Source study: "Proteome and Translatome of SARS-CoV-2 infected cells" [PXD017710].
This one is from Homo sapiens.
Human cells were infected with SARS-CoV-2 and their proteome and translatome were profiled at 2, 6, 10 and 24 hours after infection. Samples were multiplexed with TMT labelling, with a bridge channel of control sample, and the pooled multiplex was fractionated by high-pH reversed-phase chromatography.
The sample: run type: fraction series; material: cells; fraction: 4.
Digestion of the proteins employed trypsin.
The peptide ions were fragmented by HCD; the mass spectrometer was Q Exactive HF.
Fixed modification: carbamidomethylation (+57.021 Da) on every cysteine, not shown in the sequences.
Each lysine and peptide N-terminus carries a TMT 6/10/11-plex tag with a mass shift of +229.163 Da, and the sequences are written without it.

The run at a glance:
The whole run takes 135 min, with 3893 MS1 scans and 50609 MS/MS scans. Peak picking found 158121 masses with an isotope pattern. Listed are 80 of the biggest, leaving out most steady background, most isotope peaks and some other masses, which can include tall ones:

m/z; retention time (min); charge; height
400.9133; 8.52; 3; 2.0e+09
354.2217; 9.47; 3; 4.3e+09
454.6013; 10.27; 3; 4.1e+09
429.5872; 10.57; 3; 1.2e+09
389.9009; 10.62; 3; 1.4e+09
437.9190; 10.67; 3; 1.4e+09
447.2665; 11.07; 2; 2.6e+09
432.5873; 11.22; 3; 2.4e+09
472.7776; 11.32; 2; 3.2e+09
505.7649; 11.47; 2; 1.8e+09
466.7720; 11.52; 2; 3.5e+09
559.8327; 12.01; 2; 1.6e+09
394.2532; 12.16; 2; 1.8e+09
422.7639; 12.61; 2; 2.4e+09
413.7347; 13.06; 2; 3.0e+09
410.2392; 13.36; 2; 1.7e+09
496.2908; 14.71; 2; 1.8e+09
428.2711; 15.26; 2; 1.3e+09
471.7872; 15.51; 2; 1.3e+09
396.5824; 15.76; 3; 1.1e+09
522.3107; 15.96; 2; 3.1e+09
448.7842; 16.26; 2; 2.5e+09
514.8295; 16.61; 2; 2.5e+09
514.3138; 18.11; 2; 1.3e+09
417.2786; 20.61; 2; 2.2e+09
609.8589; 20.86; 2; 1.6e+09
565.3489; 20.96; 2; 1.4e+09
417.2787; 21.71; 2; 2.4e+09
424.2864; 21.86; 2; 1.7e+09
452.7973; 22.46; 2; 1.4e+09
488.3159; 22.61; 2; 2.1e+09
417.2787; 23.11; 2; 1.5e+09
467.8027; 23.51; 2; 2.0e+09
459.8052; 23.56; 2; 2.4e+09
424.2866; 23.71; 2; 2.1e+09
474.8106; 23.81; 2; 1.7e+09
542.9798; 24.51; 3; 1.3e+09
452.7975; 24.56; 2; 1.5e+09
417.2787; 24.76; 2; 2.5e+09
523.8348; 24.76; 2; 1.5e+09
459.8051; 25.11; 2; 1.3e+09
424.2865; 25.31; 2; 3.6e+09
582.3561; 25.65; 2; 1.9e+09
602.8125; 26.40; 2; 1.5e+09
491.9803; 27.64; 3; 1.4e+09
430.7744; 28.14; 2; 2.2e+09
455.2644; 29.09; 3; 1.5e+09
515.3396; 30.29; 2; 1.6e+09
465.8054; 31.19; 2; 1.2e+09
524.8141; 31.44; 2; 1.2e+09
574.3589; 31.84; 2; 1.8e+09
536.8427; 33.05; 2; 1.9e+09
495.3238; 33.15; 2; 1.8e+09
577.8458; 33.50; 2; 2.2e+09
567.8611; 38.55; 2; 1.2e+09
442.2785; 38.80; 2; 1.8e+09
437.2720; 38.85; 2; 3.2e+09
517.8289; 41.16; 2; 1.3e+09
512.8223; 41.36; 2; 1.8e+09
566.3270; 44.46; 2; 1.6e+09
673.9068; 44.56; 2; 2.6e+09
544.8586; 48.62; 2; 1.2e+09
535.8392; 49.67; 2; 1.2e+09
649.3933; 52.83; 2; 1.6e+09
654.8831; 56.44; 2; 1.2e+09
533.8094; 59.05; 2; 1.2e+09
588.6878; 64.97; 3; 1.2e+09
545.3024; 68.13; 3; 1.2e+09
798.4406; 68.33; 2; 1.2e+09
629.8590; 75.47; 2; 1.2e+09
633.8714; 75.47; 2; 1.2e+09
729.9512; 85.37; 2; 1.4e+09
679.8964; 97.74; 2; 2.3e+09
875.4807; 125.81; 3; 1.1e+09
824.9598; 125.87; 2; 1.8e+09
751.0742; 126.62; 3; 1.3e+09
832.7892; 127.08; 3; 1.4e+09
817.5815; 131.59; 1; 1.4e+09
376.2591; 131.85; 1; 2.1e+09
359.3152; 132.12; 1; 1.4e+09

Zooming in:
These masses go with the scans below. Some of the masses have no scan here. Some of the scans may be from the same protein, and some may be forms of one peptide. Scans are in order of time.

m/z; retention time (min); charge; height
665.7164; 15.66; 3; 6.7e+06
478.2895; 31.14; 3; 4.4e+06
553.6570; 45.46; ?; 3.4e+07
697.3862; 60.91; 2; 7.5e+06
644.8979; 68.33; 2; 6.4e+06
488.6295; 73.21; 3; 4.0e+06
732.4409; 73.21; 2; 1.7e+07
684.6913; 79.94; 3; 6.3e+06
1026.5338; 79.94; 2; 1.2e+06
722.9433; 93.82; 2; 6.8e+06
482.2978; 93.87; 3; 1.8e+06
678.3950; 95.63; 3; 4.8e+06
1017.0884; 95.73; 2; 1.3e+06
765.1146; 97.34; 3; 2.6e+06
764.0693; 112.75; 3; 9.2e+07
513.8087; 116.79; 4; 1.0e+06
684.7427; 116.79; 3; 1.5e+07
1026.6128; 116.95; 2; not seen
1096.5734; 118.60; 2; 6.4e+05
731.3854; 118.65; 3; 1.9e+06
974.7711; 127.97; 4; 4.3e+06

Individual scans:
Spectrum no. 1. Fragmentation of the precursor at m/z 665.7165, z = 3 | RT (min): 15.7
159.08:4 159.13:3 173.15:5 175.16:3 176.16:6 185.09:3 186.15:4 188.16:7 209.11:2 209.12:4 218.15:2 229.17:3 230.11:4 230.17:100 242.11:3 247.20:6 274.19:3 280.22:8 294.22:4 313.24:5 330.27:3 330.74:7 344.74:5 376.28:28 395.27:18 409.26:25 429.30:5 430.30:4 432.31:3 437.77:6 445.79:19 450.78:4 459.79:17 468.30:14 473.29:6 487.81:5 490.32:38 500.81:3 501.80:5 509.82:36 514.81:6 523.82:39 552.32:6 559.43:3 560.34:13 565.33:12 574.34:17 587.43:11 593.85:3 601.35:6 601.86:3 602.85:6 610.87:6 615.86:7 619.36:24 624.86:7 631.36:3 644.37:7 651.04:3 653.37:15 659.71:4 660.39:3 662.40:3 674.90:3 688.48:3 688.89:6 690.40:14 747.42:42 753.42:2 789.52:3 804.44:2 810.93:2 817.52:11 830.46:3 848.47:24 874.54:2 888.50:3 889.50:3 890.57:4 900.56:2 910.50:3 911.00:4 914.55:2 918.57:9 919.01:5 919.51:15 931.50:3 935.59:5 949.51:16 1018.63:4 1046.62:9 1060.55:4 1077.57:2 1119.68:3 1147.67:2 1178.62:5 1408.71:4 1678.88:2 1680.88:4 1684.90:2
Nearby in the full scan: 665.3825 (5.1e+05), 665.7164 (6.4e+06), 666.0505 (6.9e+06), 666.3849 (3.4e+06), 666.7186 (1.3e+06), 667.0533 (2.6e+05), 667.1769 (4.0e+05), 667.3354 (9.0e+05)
Peak annotations: int. TG (159.08) | int. TQ (230.11) | tag ion (230.17) | b1^2 (294.22) | b2^2 (344.74) | y1 (376.28) | b3^2 (409.26) | b4-H2O^2 (450.78) | b4^2 (459.79) | y2-NH3 (473.29) | y2 (490.32) | b5-H2O^2 (514.81) | b5^2 (523.82) | a1 (559.43) | b6-H2O^2 (565.33) | b6^2 (574.34) | b1 (587.43) | y3-H2O (601.35) | b7-H2O^2 (615.86) | y3 (619.36) | b7^2 (624.86) | b8-H2O^2 (644.37) | b8^2 (653.37) | prec-H2O^3 (659.71) | b2 (688.48) | b9^2 (688.89) | y4 (690.40) | y5 (747.42) | b10^2 (753.42) | a3 (789.52) | b3 (817.52) | y6-H2O (830.46) | y6 (848.47) | a4 (890.57) | b4-H2O (900.56) | b4 (918.57) | y7-H2O (931.50) | y7 (949.51) | a5 (1018.63) | b5 (1046.62) | y8-NH3 (1060.55) | y8 (1077.57) | a6 (1119.68) | b6 (1147.67) | y9 (1178.62) | y11 (1408.71)
Match: KTETQTTGAENK - 99%

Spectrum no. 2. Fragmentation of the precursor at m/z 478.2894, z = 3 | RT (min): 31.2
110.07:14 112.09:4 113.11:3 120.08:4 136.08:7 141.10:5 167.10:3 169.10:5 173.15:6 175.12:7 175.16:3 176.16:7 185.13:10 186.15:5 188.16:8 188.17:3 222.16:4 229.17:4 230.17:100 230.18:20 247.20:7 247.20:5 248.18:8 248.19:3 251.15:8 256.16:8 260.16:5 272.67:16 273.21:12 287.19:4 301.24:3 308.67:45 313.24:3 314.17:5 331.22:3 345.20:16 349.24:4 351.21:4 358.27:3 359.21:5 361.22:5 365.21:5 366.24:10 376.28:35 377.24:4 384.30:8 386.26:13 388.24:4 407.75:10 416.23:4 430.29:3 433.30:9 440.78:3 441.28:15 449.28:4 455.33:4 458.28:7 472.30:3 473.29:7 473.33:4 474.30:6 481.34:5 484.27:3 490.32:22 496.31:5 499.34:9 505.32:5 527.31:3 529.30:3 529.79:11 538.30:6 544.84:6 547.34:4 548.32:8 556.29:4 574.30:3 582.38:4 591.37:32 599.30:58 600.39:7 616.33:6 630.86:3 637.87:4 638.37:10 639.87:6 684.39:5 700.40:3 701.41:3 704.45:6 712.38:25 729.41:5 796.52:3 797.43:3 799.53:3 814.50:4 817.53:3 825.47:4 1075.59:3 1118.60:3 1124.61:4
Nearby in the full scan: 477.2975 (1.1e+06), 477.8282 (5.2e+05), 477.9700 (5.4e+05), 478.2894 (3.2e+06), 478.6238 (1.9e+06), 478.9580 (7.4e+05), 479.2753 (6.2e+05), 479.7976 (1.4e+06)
Peak annotations: imm. R-NH3 (112.09) | tag ion (230.17) | b2^2 (251.15) | b3^2 (308.67) | b1 (345.20) | y1-H2O (358.27) | b4^2 (365.21) | y1 (376.28) | y2-NH3 (473.29) | b2-NH3 (484.27) | y2 (490.32) | b7^2 (529.30) | y7^2 (544.84) | y3 (591.37) | b3-NH3 (599.30) | b3 (616.33) | a4 (701.41) | y4 (704.45) | b4-NH3 (712.38) | b4 (729.41) | y5 (817.53) | b5-NH3 (825.47)
Match: DRDLITNK - 99%

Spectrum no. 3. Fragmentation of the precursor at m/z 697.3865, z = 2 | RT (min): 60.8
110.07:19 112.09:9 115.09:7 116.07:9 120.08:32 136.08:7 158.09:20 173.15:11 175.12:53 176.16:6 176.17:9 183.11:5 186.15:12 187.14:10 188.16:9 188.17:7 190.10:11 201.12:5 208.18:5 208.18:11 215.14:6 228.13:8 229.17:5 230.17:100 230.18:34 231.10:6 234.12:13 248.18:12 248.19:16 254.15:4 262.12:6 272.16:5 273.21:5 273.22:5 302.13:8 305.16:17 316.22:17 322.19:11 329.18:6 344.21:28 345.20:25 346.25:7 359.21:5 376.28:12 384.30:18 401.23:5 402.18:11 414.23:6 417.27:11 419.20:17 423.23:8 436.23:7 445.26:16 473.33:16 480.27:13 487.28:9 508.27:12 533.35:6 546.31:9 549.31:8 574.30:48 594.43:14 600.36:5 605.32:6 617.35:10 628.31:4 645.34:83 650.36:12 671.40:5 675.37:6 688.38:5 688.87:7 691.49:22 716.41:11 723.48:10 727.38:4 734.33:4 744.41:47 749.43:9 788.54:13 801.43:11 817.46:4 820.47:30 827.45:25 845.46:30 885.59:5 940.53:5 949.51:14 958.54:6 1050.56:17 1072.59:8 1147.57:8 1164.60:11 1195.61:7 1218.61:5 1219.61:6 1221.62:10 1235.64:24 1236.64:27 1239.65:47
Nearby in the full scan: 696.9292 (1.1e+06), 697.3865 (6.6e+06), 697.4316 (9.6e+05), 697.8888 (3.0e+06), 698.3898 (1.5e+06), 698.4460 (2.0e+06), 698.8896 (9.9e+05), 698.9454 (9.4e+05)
Peak annotations: imm. R-NH3 (112.09) | imm. F (120.08) | y1-NH3 (158.09) | y1 (175.12) | int. VT-H2O (183.11) | int. TL-CO (187.14) | int. VT (201.12) | int. TL (215.14) | int. LN (228.13) | tag ion (230.17) | int. TE (231.10) | int. NF-CO (234.12) | int. AVT-H2O (254.15) | int. NF (262.12) | int. AVT (272.16) | int. TEA (302.13) | y2-NH3 (305.16) | a1 (316.22) | y2 (322.19) | int. TLN (329.18) | b1 (344.21) | a2 (417.27) | y3-NH3 (419.20) | y3 (436.23) | b2 (445.26) | a3 (546.31) | y4 (549.31) | b3 (574.30) | a4 (617.35) | b4-NH3 (628.31) | b4 (645.34) | y5 (650.36) | prec-H2O^2 (688.38) | prec-NH3^2 (688.87) | a5 (716.41) | b5-NH3 (727.38) | b5 (744.41) | y6 (749.43) | a6 (817.46) | y7 (820.47) | b6-H2O (827.45) | b6 (845.46) | b7-H2O (940.53) | y8 (949.51) | b7 (958.54) | y9 (1050.56) | b8 (1072.59)
Match: NTEAVTLNFR - 99%

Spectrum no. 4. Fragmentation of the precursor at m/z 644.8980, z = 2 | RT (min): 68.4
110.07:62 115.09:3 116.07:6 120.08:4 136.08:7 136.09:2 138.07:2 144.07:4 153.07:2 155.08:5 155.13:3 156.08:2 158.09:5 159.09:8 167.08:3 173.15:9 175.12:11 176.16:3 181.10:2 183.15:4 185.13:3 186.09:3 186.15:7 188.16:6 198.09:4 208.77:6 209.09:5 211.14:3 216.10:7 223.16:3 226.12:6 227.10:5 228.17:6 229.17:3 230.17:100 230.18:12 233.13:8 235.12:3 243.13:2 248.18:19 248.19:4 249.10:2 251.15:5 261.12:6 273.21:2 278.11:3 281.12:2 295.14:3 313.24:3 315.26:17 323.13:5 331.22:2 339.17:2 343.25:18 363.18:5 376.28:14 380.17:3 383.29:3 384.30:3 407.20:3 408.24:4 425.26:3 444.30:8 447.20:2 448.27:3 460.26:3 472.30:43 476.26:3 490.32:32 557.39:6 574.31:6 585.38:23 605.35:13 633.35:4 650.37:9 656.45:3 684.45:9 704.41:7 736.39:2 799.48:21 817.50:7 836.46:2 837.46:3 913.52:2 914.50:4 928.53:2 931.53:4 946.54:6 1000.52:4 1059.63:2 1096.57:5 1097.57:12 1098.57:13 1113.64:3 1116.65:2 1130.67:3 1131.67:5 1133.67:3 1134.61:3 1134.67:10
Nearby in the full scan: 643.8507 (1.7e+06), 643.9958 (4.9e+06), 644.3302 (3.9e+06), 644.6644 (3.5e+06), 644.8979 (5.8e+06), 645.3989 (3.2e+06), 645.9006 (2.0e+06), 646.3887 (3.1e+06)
Peak annotations: tag ion (230.17) | a1 (315.26) | b1 (343.25) | y1 (376.28) | a2 (444.30) | b2 (472.30) | y2 (490.32) | a3 (557.39) | b3 (585.38) | y3 (605.35) | a4 (656.45) | b4 (684.45) | y4 (704.41) | b5 (799.48) | y5 (817.50) | b6 (913.52) | y6-H2O (928.53) | y6 (946.54)
Match: LELVDNK - 99%

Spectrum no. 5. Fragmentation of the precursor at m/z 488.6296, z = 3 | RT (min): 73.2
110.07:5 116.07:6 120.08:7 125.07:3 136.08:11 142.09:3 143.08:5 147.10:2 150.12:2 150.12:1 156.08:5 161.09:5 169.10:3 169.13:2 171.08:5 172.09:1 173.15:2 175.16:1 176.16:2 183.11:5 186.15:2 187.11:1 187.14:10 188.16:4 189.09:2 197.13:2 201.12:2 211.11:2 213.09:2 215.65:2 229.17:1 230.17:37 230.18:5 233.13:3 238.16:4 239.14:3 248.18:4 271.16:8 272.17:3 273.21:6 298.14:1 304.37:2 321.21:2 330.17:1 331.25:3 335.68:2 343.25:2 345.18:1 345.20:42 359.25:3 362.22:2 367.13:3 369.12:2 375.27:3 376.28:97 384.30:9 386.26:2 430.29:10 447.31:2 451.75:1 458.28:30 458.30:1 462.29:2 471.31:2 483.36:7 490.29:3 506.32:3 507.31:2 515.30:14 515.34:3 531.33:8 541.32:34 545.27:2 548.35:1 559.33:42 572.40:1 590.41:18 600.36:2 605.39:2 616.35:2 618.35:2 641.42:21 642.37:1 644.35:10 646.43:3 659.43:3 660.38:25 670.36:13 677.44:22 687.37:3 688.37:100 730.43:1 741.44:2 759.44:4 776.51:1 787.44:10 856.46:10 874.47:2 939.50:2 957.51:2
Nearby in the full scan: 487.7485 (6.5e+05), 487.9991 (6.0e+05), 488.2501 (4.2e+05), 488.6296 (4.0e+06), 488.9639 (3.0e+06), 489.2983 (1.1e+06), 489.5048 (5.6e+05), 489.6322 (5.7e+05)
Peak annotations: int. ST-CO (161.09) | int. VS-H2O (169.10) | int. ST-H2O (171.08) | int. VS (187.11) | int. ST (189.09) | tag ion (230.17) | b1 (345.20) | y1-NH3 (359.25) | y1 (376.28) | a2 (430.29) | b2 (458.28) | a3 (531.33) | b3-H2O (541.32) | b3 (559.33) | y3-H2O (572.40) | y3 (590.41) | y4-H2O (659.43) | a4 (660.38) | b4-H2O (670.36) | y4 (677.44) | b4 (688.37) | a5 (759.44) | y5 (776.51) | b5 (787.44) | b6-H2O (856.46) | b6 (874.47) | b7-H2O (957.51)
Match: DLTEVSTLK - 99%

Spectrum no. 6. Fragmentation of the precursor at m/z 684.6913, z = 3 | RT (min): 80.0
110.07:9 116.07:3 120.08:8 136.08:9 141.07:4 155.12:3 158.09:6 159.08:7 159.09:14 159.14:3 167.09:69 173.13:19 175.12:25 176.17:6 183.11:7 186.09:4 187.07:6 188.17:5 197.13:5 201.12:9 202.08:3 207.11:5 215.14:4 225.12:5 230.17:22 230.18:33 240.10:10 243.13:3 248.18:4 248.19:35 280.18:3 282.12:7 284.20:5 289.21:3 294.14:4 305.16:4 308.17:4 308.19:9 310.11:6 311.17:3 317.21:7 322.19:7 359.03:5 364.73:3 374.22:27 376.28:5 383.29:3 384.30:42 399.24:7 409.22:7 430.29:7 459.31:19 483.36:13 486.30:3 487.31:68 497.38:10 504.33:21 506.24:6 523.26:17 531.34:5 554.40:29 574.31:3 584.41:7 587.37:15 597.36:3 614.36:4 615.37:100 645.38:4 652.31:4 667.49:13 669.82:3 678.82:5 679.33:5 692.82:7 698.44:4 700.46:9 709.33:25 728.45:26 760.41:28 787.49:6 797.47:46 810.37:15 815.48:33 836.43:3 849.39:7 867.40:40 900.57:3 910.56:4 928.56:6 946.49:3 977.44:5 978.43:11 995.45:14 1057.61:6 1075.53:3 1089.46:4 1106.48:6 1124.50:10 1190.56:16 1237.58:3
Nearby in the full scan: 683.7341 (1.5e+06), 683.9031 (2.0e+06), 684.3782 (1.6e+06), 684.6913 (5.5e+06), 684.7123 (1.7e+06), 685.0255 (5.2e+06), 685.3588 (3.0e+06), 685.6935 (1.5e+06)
Peak annotations: imm. F (120.08) | int. GT-H2O (141.07) | y1-NH3 (158.09) | int. GT (159.08) | int. LS-CO (173.13) | y1 (175.12) | int. LS-H2O (183.11) | int. QG (186.09) | int. GE (187.07) | int. LS (201.12) | int. NS (202.08) | int. LE-CO (215.14) | int. LE-H2O (225.12) | tag ion (230.17) | int. LE (243.13) | y2-NH3 (305.16) | y2 (322.19) | b2 (374.22) | y3 (409.22) | a3 (459.31) | b3 (487.31) | y4-NH3 (506.24) | y4 (523.26) | a4 (587.37) | b4-H2O (597.36) | b4 (615.37) | y5 (652.31) | a5 (700.46) | y6 (709.33) | b5 (728.45) | a6 (787.49) | b6-H2O (797.47) | y7 (810.37) | b6 (815.48) | y8-H2O (849.39) | y8 (867.40) | a7 (900.57) | b7-H2O (910.56) | b7 (928.56) | y9-H2O (977.44) | y9-NH3 (978.43) | y9 (995.45) | b8 (1057.61) | y10-H2O (1106.48) | y10 (1124.50) | y11 (1237.58)
Match: SGLQLSLEQGTGENSFR - 99%

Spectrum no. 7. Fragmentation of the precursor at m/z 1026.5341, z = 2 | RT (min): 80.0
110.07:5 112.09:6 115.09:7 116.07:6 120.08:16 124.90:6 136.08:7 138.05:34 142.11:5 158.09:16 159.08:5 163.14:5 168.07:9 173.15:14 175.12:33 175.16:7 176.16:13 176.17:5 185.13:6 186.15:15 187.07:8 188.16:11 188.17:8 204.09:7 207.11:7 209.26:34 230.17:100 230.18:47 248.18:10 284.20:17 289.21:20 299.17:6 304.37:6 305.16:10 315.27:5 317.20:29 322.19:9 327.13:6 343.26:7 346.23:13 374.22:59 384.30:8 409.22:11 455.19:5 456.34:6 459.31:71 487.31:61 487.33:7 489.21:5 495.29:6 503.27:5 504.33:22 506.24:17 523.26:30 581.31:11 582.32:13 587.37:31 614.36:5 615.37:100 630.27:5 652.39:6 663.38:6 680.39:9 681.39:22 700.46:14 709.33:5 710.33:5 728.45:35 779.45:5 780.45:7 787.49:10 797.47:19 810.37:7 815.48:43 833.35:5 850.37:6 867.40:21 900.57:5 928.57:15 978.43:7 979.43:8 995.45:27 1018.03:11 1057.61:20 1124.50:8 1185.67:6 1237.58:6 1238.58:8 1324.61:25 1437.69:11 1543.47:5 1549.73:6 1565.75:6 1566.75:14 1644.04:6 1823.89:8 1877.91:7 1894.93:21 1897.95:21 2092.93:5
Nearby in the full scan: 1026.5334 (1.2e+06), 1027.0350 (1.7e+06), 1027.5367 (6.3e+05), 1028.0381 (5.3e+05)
Same neutral mass as scan 6, at another charge and at about the same time. The peaks in common include that scan's y3, y4, y6, y7, y8, y9, y10 and y11.
Peak annotations: imm. R-NH3 (112.09) | imm. F (120.08) | y1-NH3 (158.09) | int. GT (159.08) | y1 (175.12) | int. GE (187.07) | tag ion (230.17) | a1 (289.21) | int. GLQ (299.17) | y2-NH3 (305.16) | b1 (317.20) | y2 (322.19) | a2 (346.23) | b2 (374.22) | y3 (409.22) | a3 (459.31) | b3 (487.31) | y4-NH3 (506.24) | y4 (523.26) | a4 (587.37) | b4 (615.37) | a5 (700.46) | y6 (709.33) | b5 (728.45) | a6 (787.49) | b6-H2O (797.47) | y7 (810.37) | b6 (815.48) | y8-NH3 (850.37) | y8 (867.40) | a7 (900.57) | b7 (928.57) | y9-NH3 (978.43) | y9-NH3+i (979.43) | y9 (995.45) | prec-NH3^2 (1018.03) | b8 (1057.61) | y10 (1124.50) | b9 (1185.67) | y11 (1237.58) | y11+i (1238.58) | y12 (1324.61) | y13 (1437.69) | y14 (1565.75)
Match: SGLQLSLEQGTGENSFR - 99%

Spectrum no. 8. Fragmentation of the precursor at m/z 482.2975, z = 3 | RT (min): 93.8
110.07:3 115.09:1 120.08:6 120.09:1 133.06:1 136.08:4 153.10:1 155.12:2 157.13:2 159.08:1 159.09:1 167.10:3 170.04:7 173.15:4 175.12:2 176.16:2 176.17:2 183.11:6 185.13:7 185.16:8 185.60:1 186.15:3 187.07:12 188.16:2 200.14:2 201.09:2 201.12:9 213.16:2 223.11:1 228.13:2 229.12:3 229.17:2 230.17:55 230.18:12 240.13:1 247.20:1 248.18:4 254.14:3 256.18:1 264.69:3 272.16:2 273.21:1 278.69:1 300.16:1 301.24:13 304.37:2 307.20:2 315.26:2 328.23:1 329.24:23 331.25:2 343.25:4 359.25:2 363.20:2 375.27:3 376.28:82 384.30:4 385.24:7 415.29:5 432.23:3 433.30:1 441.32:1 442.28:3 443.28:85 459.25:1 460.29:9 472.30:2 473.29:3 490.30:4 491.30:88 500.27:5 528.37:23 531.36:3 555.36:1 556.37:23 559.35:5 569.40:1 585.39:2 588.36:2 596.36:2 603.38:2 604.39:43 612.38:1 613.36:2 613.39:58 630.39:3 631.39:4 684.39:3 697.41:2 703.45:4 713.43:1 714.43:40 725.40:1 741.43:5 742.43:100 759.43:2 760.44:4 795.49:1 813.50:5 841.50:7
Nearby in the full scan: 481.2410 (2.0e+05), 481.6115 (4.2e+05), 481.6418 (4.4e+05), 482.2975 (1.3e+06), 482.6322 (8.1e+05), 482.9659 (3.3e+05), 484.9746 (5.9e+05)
Peak annotations: int. GE-CO (159.08) | int. VL-CO (185.16) | int. GE (187.07) | int. NI-CO (200.14) | int. EV-CO (201.12) | int. VL (213.16) | int. NI (228.13) | int. EV (229.12) | tag ion (230.17) | int. IGE (300.16) | a1 (301.24) | b1 (329.24) | y1-NH3 (359.25) | y1 (376.28) | a2 (415.29) | b2 (443.28) | y2-H2O (473.29) | y2 (491.30) | a3 (528.37) | b3 (556.37) | a4 (585.39) | b4-NH3 (596.36) | y3 (604.39) | b4 (613.39) | y4 (703.45) | a5 (714.43) | b5-NH3 (725.40) | b5 (742.43) | a6 (813.50) | b6 (841.50)
Match: VNIGEVLDK - 99%

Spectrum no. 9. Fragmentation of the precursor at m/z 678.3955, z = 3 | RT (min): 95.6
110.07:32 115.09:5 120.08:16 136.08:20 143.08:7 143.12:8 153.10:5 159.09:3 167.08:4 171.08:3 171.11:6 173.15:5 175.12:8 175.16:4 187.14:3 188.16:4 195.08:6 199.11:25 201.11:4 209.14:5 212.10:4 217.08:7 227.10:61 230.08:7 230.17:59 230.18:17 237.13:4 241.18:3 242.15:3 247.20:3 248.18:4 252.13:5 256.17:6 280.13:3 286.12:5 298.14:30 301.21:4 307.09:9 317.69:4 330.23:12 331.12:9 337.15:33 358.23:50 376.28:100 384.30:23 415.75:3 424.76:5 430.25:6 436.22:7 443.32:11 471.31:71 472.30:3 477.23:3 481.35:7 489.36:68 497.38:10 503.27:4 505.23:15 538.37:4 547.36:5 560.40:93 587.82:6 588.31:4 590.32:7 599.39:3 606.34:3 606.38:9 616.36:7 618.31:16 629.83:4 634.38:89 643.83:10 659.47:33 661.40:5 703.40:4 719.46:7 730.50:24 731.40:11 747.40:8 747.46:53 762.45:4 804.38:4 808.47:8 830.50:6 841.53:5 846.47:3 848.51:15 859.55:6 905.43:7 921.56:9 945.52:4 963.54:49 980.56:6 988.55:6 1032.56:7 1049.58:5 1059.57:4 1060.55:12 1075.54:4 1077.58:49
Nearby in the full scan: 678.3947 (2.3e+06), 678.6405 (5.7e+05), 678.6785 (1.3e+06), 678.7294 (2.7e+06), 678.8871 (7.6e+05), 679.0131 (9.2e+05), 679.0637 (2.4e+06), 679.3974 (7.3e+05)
Peak annotations: imm. Y (136.08) | int. AV-CO (143.12) | int. AV (171.11) | int. PE-CO (199.11) | int. NP (212.10) | int. TD (217.08) | int. PE (227.10) | int. DN (230.08) | tag ion (230.17) | int. AVA (242.15) | int. PEA-H2O (280.13) | int. PEA (298.14) | y4^2 (330.23) | int. TDN (331.12) | b1 (358.23) | y1 (376.28) | a2 (443.32) | b2 (471.31) | y2 (489.36) | y3 (560.40) | a3 (606.38) | b3 (634.38) | y4 (659.47) | a4 (719.46) | y5 (730.50) | b4 (747.46) | b5-H2O (830.50) | y6-H2O (841.53) | b5 (848.51) | y6 (859.55) | b6-H2O (945.52) | b6 (963.54) | a7 (1049.58) | b7-H2O (1059.57) | b7-NH3 (1060.55) | b7 (1077.58)
Match: QIYLTDNPEAVAIK - 99%

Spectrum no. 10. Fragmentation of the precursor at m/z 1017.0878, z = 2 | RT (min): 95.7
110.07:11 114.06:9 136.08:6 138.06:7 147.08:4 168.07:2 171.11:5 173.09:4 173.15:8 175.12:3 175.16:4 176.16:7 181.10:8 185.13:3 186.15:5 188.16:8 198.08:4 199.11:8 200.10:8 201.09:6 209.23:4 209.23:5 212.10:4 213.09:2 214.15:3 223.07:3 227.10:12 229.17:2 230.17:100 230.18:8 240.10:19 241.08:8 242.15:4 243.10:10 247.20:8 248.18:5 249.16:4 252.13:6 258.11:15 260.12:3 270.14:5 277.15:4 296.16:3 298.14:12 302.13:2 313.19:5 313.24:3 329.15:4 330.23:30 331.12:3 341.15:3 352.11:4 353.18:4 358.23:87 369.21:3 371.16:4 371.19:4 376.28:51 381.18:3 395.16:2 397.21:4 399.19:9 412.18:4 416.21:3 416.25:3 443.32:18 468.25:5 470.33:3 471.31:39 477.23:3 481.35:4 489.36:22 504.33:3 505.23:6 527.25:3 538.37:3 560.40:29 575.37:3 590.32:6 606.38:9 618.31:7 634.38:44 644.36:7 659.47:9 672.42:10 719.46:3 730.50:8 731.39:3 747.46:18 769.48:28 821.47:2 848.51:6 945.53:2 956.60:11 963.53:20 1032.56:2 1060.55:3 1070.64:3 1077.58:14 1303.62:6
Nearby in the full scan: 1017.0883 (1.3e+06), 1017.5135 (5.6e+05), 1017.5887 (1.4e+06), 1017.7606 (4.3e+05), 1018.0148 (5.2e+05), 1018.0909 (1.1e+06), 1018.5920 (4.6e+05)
The same neutral mass as scan 9, at another charge and at about the same time. The peaks in common include that scan's b5, b6, b7, y1, y2, y3, y4 and y5.
Peak annotations: imm. Y (136.08) | int. AV (171.11) | int. EA-CO (173.09) | int. AI (185.13) | int. PE-CO (199.11) | int. EA (201.09) | int. NP (212.10) | int. PE (227.10) | tag ion (230.17) | int. AVA (242.15) | int. IY-CO (249.16) | int. IY (277.15) | int. PEA (298.14) | a1 (330.23) | int. TDN (331.12) | int. NPE (341.15) | b1 (358.23) | int. EAVA (371.19) | y1 (376.28) | int. PEAV (397.21) | int. NPEA (412.18) | a2 (443.32) | int. PEAVA (468.25) | b2 (471.31) | y2 (489.36) | y3 (560.40) | a3 (606.38) | b3 (634.38) | y4 (659.47) | a4 (719.46) | y5 (730.50) | b4 (747.46) | b5 (848.51) | b6-H2O (945.53) | y7 (956.60) | b6 (963.53) | b7-NH3 (1060.55) | y8 (1070.64) | b7 (1077.58)
Match: QIYLTDNPEAVAIK - 99%

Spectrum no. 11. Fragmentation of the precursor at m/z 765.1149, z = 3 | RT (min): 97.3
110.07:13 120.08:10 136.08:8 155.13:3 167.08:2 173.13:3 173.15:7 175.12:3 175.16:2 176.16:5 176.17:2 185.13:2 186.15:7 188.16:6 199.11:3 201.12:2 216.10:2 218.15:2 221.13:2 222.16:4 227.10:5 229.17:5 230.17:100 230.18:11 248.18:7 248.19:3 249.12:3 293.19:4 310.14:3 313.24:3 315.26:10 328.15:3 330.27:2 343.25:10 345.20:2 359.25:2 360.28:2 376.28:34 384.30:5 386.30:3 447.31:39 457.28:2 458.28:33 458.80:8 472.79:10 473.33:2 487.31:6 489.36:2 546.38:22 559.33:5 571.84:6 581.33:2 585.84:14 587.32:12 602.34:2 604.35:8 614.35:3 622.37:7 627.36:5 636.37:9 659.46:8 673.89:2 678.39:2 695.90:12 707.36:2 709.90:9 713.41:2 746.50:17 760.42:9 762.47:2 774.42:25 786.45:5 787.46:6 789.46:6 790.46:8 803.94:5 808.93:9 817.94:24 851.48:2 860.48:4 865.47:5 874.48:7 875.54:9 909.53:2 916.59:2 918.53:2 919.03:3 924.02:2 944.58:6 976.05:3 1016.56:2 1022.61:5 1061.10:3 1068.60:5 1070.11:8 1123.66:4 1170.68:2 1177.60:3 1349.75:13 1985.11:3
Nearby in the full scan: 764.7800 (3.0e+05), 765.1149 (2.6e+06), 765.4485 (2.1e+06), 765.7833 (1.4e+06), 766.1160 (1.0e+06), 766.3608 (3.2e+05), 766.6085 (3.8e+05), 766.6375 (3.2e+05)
Peak annotations: imm. F (120.08) | int. SL-CO (173.13) | int. PE-CO (199.11) | int. SL (201.12) | int. TF-CO (221.13) | int. PE (227.10) | tag ion (230.17) | int. TF (249.12) | int. PET-H2O (310.14) | a1 (315.26) | int. PET (328.15) | b1 (343.25) | y1-NH3 (359.25) | y1 (376.28) | y2 (447.31) | b2 (458.28) | b4^2 (472.79) | int. EK (487.31) | y3 (546.38) | a3 (559.33) | b6^2 (585.84) | b3 (587.32) | int. DEK (602.34) | b7-H2O^2 (627.36) | b7^2 (636.37) | y4 (659.46) | b8^2 (709.90) | int. EKPE (713.41) | y5 (746.50) | b9^2 (774.42) | b10-H2O^2 (808.93) | b10^2 (817.94) | b11-H2O^2 (865.47) | b11^2 (874.48) | y6 (875.54) | y12-H2O^2 (909.53) | a4 (916.59) | y12^2 (918.53) | y12^2+i (919.03) | b12^2 (924.02) | b4 (944.58) | y13^2 (976.05) | y7 (1022.61) | y8 (1123.66) | b6 (1170.68) | y10 (1349.75)
Match: IDEKPETFESLVAK - 99%

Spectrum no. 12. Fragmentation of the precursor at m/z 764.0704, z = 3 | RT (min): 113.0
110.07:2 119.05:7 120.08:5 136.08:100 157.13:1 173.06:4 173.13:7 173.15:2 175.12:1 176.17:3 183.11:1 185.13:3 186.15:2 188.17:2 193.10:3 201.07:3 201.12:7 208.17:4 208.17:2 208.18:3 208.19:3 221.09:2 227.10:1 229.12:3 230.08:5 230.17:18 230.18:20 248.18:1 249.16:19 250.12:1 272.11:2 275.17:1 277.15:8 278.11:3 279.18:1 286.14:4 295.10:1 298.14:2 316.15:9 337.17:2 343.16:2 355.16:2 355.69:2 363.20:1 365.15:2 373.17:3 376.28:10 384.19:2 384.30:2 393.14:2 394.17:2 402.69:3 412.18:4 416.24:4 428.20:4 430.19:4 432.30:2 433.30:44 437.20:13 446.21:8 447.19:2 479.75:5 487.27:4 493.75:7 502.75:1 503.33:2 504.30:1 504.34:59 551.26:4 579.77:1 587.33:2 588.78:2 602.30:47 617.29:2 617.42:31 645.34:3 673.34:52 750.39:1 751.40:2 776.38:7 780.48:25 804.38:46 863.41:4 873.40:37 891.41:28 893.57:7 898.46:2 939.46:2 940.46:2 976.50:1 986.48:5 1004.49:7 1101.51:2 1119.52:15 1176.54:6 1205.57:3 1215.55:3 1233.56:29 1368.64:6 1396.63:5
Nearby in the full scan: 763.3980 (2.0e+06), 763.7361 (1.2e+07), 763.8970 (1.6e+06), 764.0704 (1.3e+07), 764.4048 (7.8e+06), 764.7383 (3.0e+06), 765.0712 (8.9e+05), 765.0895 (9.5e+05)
Peak annotations: no ion series assigned
Match: unidentified
Part of the spectrum fits: GEADAMSLDGGYLYIAGK/3 at m/z 763.74, with y1 (376.28) | b2 (416.24) | y2 (433.30) | b3 (487.27) | y3 (504.34) | b4 (602.30) | y4 (617.42) | b5 (673.34) | y5 (780.48) | b6 (804.38) | b7 (891.41) | y6 (893.57) | b8 (1004.49) | b9 (1119.52) | b10 (1176.54) | b11 (1233.56) | b12 (1396.63)

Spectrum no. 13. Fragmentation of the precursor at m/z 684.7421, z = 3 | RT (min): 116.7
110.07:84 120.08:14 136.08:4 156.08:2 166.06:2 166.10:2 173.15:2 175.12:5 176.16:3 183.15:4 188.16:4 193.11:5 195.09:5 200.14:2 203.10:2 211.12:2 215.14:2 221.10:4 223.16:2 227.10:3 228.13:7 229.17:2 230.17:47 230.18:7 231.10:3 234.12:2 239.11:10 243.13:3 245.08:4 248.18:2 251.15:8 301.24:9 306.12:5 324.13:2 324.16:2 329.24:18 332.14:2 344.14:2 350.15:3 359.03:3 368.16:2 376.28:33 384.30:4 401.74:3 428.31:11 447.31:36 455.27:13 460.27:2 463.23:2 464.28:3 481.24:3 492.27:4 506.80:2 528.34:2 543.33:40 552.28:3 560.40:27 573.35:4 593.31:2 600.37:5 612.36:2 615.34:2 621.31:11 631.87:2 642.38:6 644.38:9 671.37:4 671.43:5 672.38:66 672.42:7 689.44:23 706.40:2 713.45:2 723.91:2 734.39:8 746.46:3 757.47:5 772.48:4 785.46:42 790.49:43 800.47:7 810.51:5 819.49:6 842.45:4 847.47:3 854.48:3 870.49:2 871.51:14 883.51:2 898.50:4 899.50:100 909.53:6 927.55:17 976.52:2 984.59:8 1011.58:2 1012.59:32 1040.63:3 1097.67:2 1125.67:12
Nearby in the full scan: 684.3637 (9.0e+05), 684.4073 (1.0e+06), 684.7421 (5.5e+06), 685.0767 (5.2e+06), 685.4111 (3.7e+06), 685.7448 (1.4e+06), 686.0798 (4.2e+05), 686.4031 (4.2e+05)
Peak annotations: imm. H (110.07) | int. LN-CO (200.14) | int. TE-CO (203.10) | int. HT-CO (211.12) | int. EL-CO (215.14) | int. HT-H2O (221.10) | int. LH-CO (223.16) | int. LN (228.13) | tag ion (230.17) | int. TE (231.10) | int. HT (239.11) | int. EL (243.13) | int. DE (245.08) | int. LH (251.15) | a1 (301.24) | b1 (329.24) | int. VDE (344.14) | int. HTE-H2O (350.15) | int. HTE (368.16) | y1 (376.28) | b2 (428.31) | y2 (447.31) | y6-H2O^2 (455.27) | y6^2 (464.28) | int. LHTE (481.24) | b3 (543.33) | y3 (560.40) | b9^2 (631.87) | a4 (644.38) | y4-H2O (671.43) | b4 (672.38) | y4-NH3 (672.42) | y4 (689.44) | a5 (757.47) | y5-H2O (772.48) | b5 (785.46) | y5 (790.49) | a6 (871.51) | b6 (899.50) | y6-H2O (909.53) | y6 (927.55) | a7 (984.59) | b7 (1012.59) | y7 (1040.63) | a8 (1097.67) | b8 (1125.67)
Match: VVDELNLLHTELAK - 99%

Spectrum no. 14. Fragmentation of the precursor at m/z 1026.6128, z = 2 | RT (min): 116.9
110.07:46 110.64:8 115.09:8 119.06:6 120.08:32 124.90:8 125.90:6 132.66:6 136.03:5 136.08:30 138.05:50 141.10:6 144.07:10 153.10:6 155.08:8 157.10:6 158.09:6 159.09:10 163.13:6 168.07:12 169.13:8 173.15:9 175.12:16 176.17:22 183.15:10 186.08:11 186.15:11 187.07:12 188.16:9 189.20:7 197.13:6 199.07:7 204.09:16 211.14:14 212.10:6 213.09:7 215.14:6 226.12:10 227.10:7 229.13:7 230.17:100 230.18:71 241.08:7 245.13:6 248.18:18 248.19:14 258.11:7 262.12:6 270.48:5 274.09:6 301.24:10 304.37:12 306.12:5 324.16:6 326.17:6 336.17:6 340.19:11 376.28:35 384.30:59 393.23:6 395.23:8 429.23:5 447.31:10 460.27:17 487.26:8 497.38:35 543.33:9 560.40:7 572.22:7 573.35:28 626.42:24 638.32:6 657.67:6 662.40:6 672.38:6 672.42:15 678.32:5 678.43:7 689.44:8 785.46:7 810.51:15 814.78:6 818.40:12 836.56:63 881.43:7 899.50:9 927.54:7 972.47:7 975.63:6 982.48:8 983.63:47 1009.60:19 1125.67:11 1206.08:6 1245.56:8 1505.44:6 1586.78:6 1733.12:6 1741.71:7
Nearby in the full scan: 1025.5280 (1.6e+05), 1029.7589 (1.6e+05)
Same neutral mass as scan 13, at another charge and at about the same time. The peaks in common include that scan's b5, b6, b8, y1, y2, y3, y4 and y6.
Peak annotations: imm. H (110.07) | tag ion (230.17) | a1 (301.24) | y1 (376.28) | y2 (447.31) | b3 (543.33) | y3 (560.40) | b4 (672.38) | y4-NH3 (672.42) | y4 (689.44) | b5 (785.46) | b6 (899.50) | y6 (927.54) | b8 (1125.67)
Match: VVDELNLLHTELAK - 90%

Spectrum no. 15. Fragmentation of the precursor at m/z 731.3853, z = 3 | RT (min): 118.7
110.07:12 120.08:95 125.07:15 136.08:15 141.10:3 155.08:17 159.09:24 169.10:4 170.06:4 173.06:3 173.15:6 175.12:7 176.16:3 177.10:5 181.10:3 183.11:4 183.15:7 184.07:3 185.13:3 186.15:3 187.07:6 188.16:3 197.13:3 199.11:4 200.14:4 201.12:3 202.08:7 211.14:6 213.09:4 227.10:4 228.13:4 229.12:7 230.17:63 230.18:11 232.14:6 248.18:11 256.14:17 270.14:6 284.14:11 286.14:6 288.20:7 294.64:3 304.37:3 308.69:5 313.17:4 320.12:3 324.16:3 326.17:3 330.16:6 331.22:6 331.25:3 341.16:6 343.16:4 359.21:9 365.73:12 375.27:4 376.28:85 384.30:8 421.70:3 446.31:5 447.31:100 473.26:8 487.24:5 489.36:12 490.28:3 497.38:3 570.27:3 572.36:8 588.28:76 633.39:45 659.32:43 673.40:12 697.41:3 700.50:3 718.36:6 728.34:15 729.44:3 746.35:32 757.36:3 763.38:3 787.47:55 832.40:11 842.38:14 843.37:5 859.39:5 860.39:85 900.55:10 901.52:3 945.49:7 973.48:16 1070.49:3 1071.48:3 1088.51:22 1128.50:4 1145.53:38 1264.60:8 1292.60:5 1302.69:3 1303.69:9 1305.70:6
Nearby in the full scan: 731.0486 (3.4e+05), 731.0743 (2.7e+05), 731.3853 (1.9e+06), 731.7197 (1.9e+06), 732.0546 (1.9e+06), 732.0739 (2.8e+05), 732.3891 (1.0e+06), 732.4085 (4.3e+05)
Peak annotations: imm. F (120.08) | int. GP (155.08) | imm. W (159.09) | int. DG (173.06) | int. SN-H2O (184.07) | int. DA (187.07) | int. NI-CO (200.14) | int. ID-CO (201.12) | int. SN (202.08) | int. NI (228.13) | int. ID (229.12) | tag ion (230.17) | int. PW-CO (256.14) | int. PW (284.14) | int. IDG (286.14) | y3-NH3^2 (308.69) | int. DGF (320.12) | a1 (331.22) | int. GPW (341.16) | int. NID (343.16) | b1 (359.21) | y4^2 (365.73) | y1 (376.28) | y2 (447.31) | b2 (473.26) | b3-H2O (570.27) | b3 (588.28) | y3 (633.39) | b4 (659.32) | a5 (718.36) | b5-H2O (728.34) | b5 (746.35) | y5 (787.47) | a6 (832.40) | b6-H2O (842.38) | b6-NH3 (843.37) | b6 (860.39) | y6 (900.55) | a7 (945.49) | b7 (973.48) | b8-H2O (1070.49) | b8-NH3 (1071.48) | b8 (1088.51) | b9-NH3 (1128.50) | b9 (1145.53) | a10 (1264.60) | b10 (1292.60)
Match: ENDASNIDGFLGPWAK - 99%

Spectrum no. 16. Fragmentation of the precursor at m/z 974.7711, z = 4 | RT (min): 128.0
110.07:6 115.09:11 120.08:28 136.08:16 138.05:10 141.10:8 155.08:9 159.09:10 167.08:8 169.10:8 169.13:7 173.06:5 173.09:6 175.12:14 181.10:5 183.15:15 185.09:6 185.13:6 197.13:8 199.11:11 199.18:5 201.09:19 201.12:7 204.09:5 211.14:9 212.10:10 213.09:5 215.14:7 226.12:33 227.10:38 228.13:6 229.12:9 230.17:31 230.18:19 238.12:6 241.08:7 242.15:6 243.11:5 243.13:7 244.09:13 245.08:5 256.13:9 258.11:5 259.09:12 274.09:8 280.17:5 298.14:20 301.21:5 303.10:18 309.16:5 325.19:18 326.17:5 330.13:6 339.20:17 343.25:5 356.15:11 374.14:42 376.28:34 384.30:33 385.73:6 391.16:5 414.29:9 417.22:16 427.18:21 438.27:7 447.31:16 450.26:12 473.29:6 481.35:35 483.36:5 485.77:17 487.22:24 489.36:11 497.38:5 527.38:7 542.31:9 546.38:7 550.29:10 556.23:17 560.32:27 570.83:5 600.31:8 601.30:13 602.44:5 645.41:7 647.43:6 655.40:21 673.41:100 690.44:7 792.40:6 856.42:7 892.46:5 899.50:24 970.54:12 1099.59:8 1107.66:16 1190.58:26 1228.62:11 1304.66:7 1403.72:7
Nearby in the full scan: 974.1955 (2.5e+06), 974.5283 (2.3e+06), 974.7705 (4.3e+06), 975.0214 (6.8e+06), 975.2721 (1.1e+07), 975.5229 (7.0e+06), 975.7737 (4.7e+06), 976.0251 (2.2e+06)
Peak annotations: imm. F (120.08) | y1 (175.12) | int. APG (226.12) | tag ion (230.17) | int. PGT-H2O (238.12) | int. PGT (256.13) | int. PEA (298.14) | b1 (301.21) | int. EAE (330.13) | int. PIQ (339.20) | int. QFD (391.16) | y3 (417.22) | int. PEAE (427.18) | b3 (473.29) | b4-H2O (542.31) | int. PEAEE (556.23) | b4 (560.32) | int. PIQFD (601.30) | a5 (645.41) | b5-H2O (655.40) | b5 (673.41) | y6 (792.40) | b7 (899.50) | b8 (970.54) | b9 (1099.59) | y10 (1190.58) | b10 (1228.62)
Match: ATASLPEAEELIAPGTPIQFDIVLPATEFLDQNR - 90%

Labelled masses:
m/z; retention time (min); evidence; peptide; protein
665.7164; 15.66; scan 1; KTETQTTGAENK; SLC4A1AP
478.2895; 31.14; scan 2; DRDLITNK; SP100
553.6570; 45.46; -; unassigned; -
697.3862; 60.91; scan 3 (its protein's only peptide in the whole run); NTEAVTLNFR; CPSF3 (rests on one peptide)
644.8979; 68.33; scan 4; LELVDNK; PRP4K
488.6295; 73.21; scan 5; DLTEVSTLK; APPL2
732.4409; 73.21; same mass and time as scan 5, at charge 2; DLTEVSTLK; APPL2
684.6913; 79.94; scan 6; SGLQLSLEQGTGENSFR; SP100
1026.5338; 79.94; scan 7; SGLQLSLEQGTGENSFR; SP100
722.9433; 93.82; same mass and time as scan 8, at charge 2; VNIGEVLDK; PRP4K
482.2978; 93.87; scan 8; VNIGEVLDK; PRP4K
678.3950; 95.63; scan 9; QIYLTDNPEAVAIK; APPL2
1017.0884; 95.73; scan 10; QIYLTDNPEAVAIK; APPL2
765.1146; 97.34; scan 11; IDEKPETFESLVAK; SLC4A1AP
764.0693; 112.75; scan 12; unassigned; -
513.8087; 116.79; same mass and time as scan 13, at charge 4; VVDELNLLHTELAK; APPL2
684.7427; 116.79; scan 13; VVDELNLLHTELAK; APPL2
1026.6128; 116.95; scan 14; VVDELNLLHTELAK; APPL2
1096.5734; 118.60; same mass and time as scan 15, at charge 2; ENDASNIDGFLGPWAK; CDC40
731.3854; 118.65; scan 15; ENDASNIDGFLGPWAK; CDC40
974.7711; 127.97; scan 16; ATASLPEAEELIAPGTPIQFDIVLPATEFLDQNR; APPL2

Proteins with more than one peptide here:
- Scans 1 and 11: 2 peptides of Kanadaptin (SLC4A1AP, Q9BWU0). These scans cover residues 438-451 and 534-545 of its 742 residues.
- Scans 2, 6 and 7: 2 peptides of Nuclear autoantigen Sp-100 (SP100, P23497). These scans cover residues 80-87 and 166-182 of its 879 residues.
- Scans 4 and 8: 2 peptides of Serine/threonine-protein kinase PRP4 homolog (PRP4K, Q13523). These scans cover residues 171-177 and 677-685 of its 1007 residues.
- Scans 5, 9, 10, 13, 14 and 16: 4 peptides of DCC-interacting protein 13-beta (APPL2, Q8NEU8). These scans cover residues 92-105, 122-130, 376-389 and 433-466 of its 664 residues.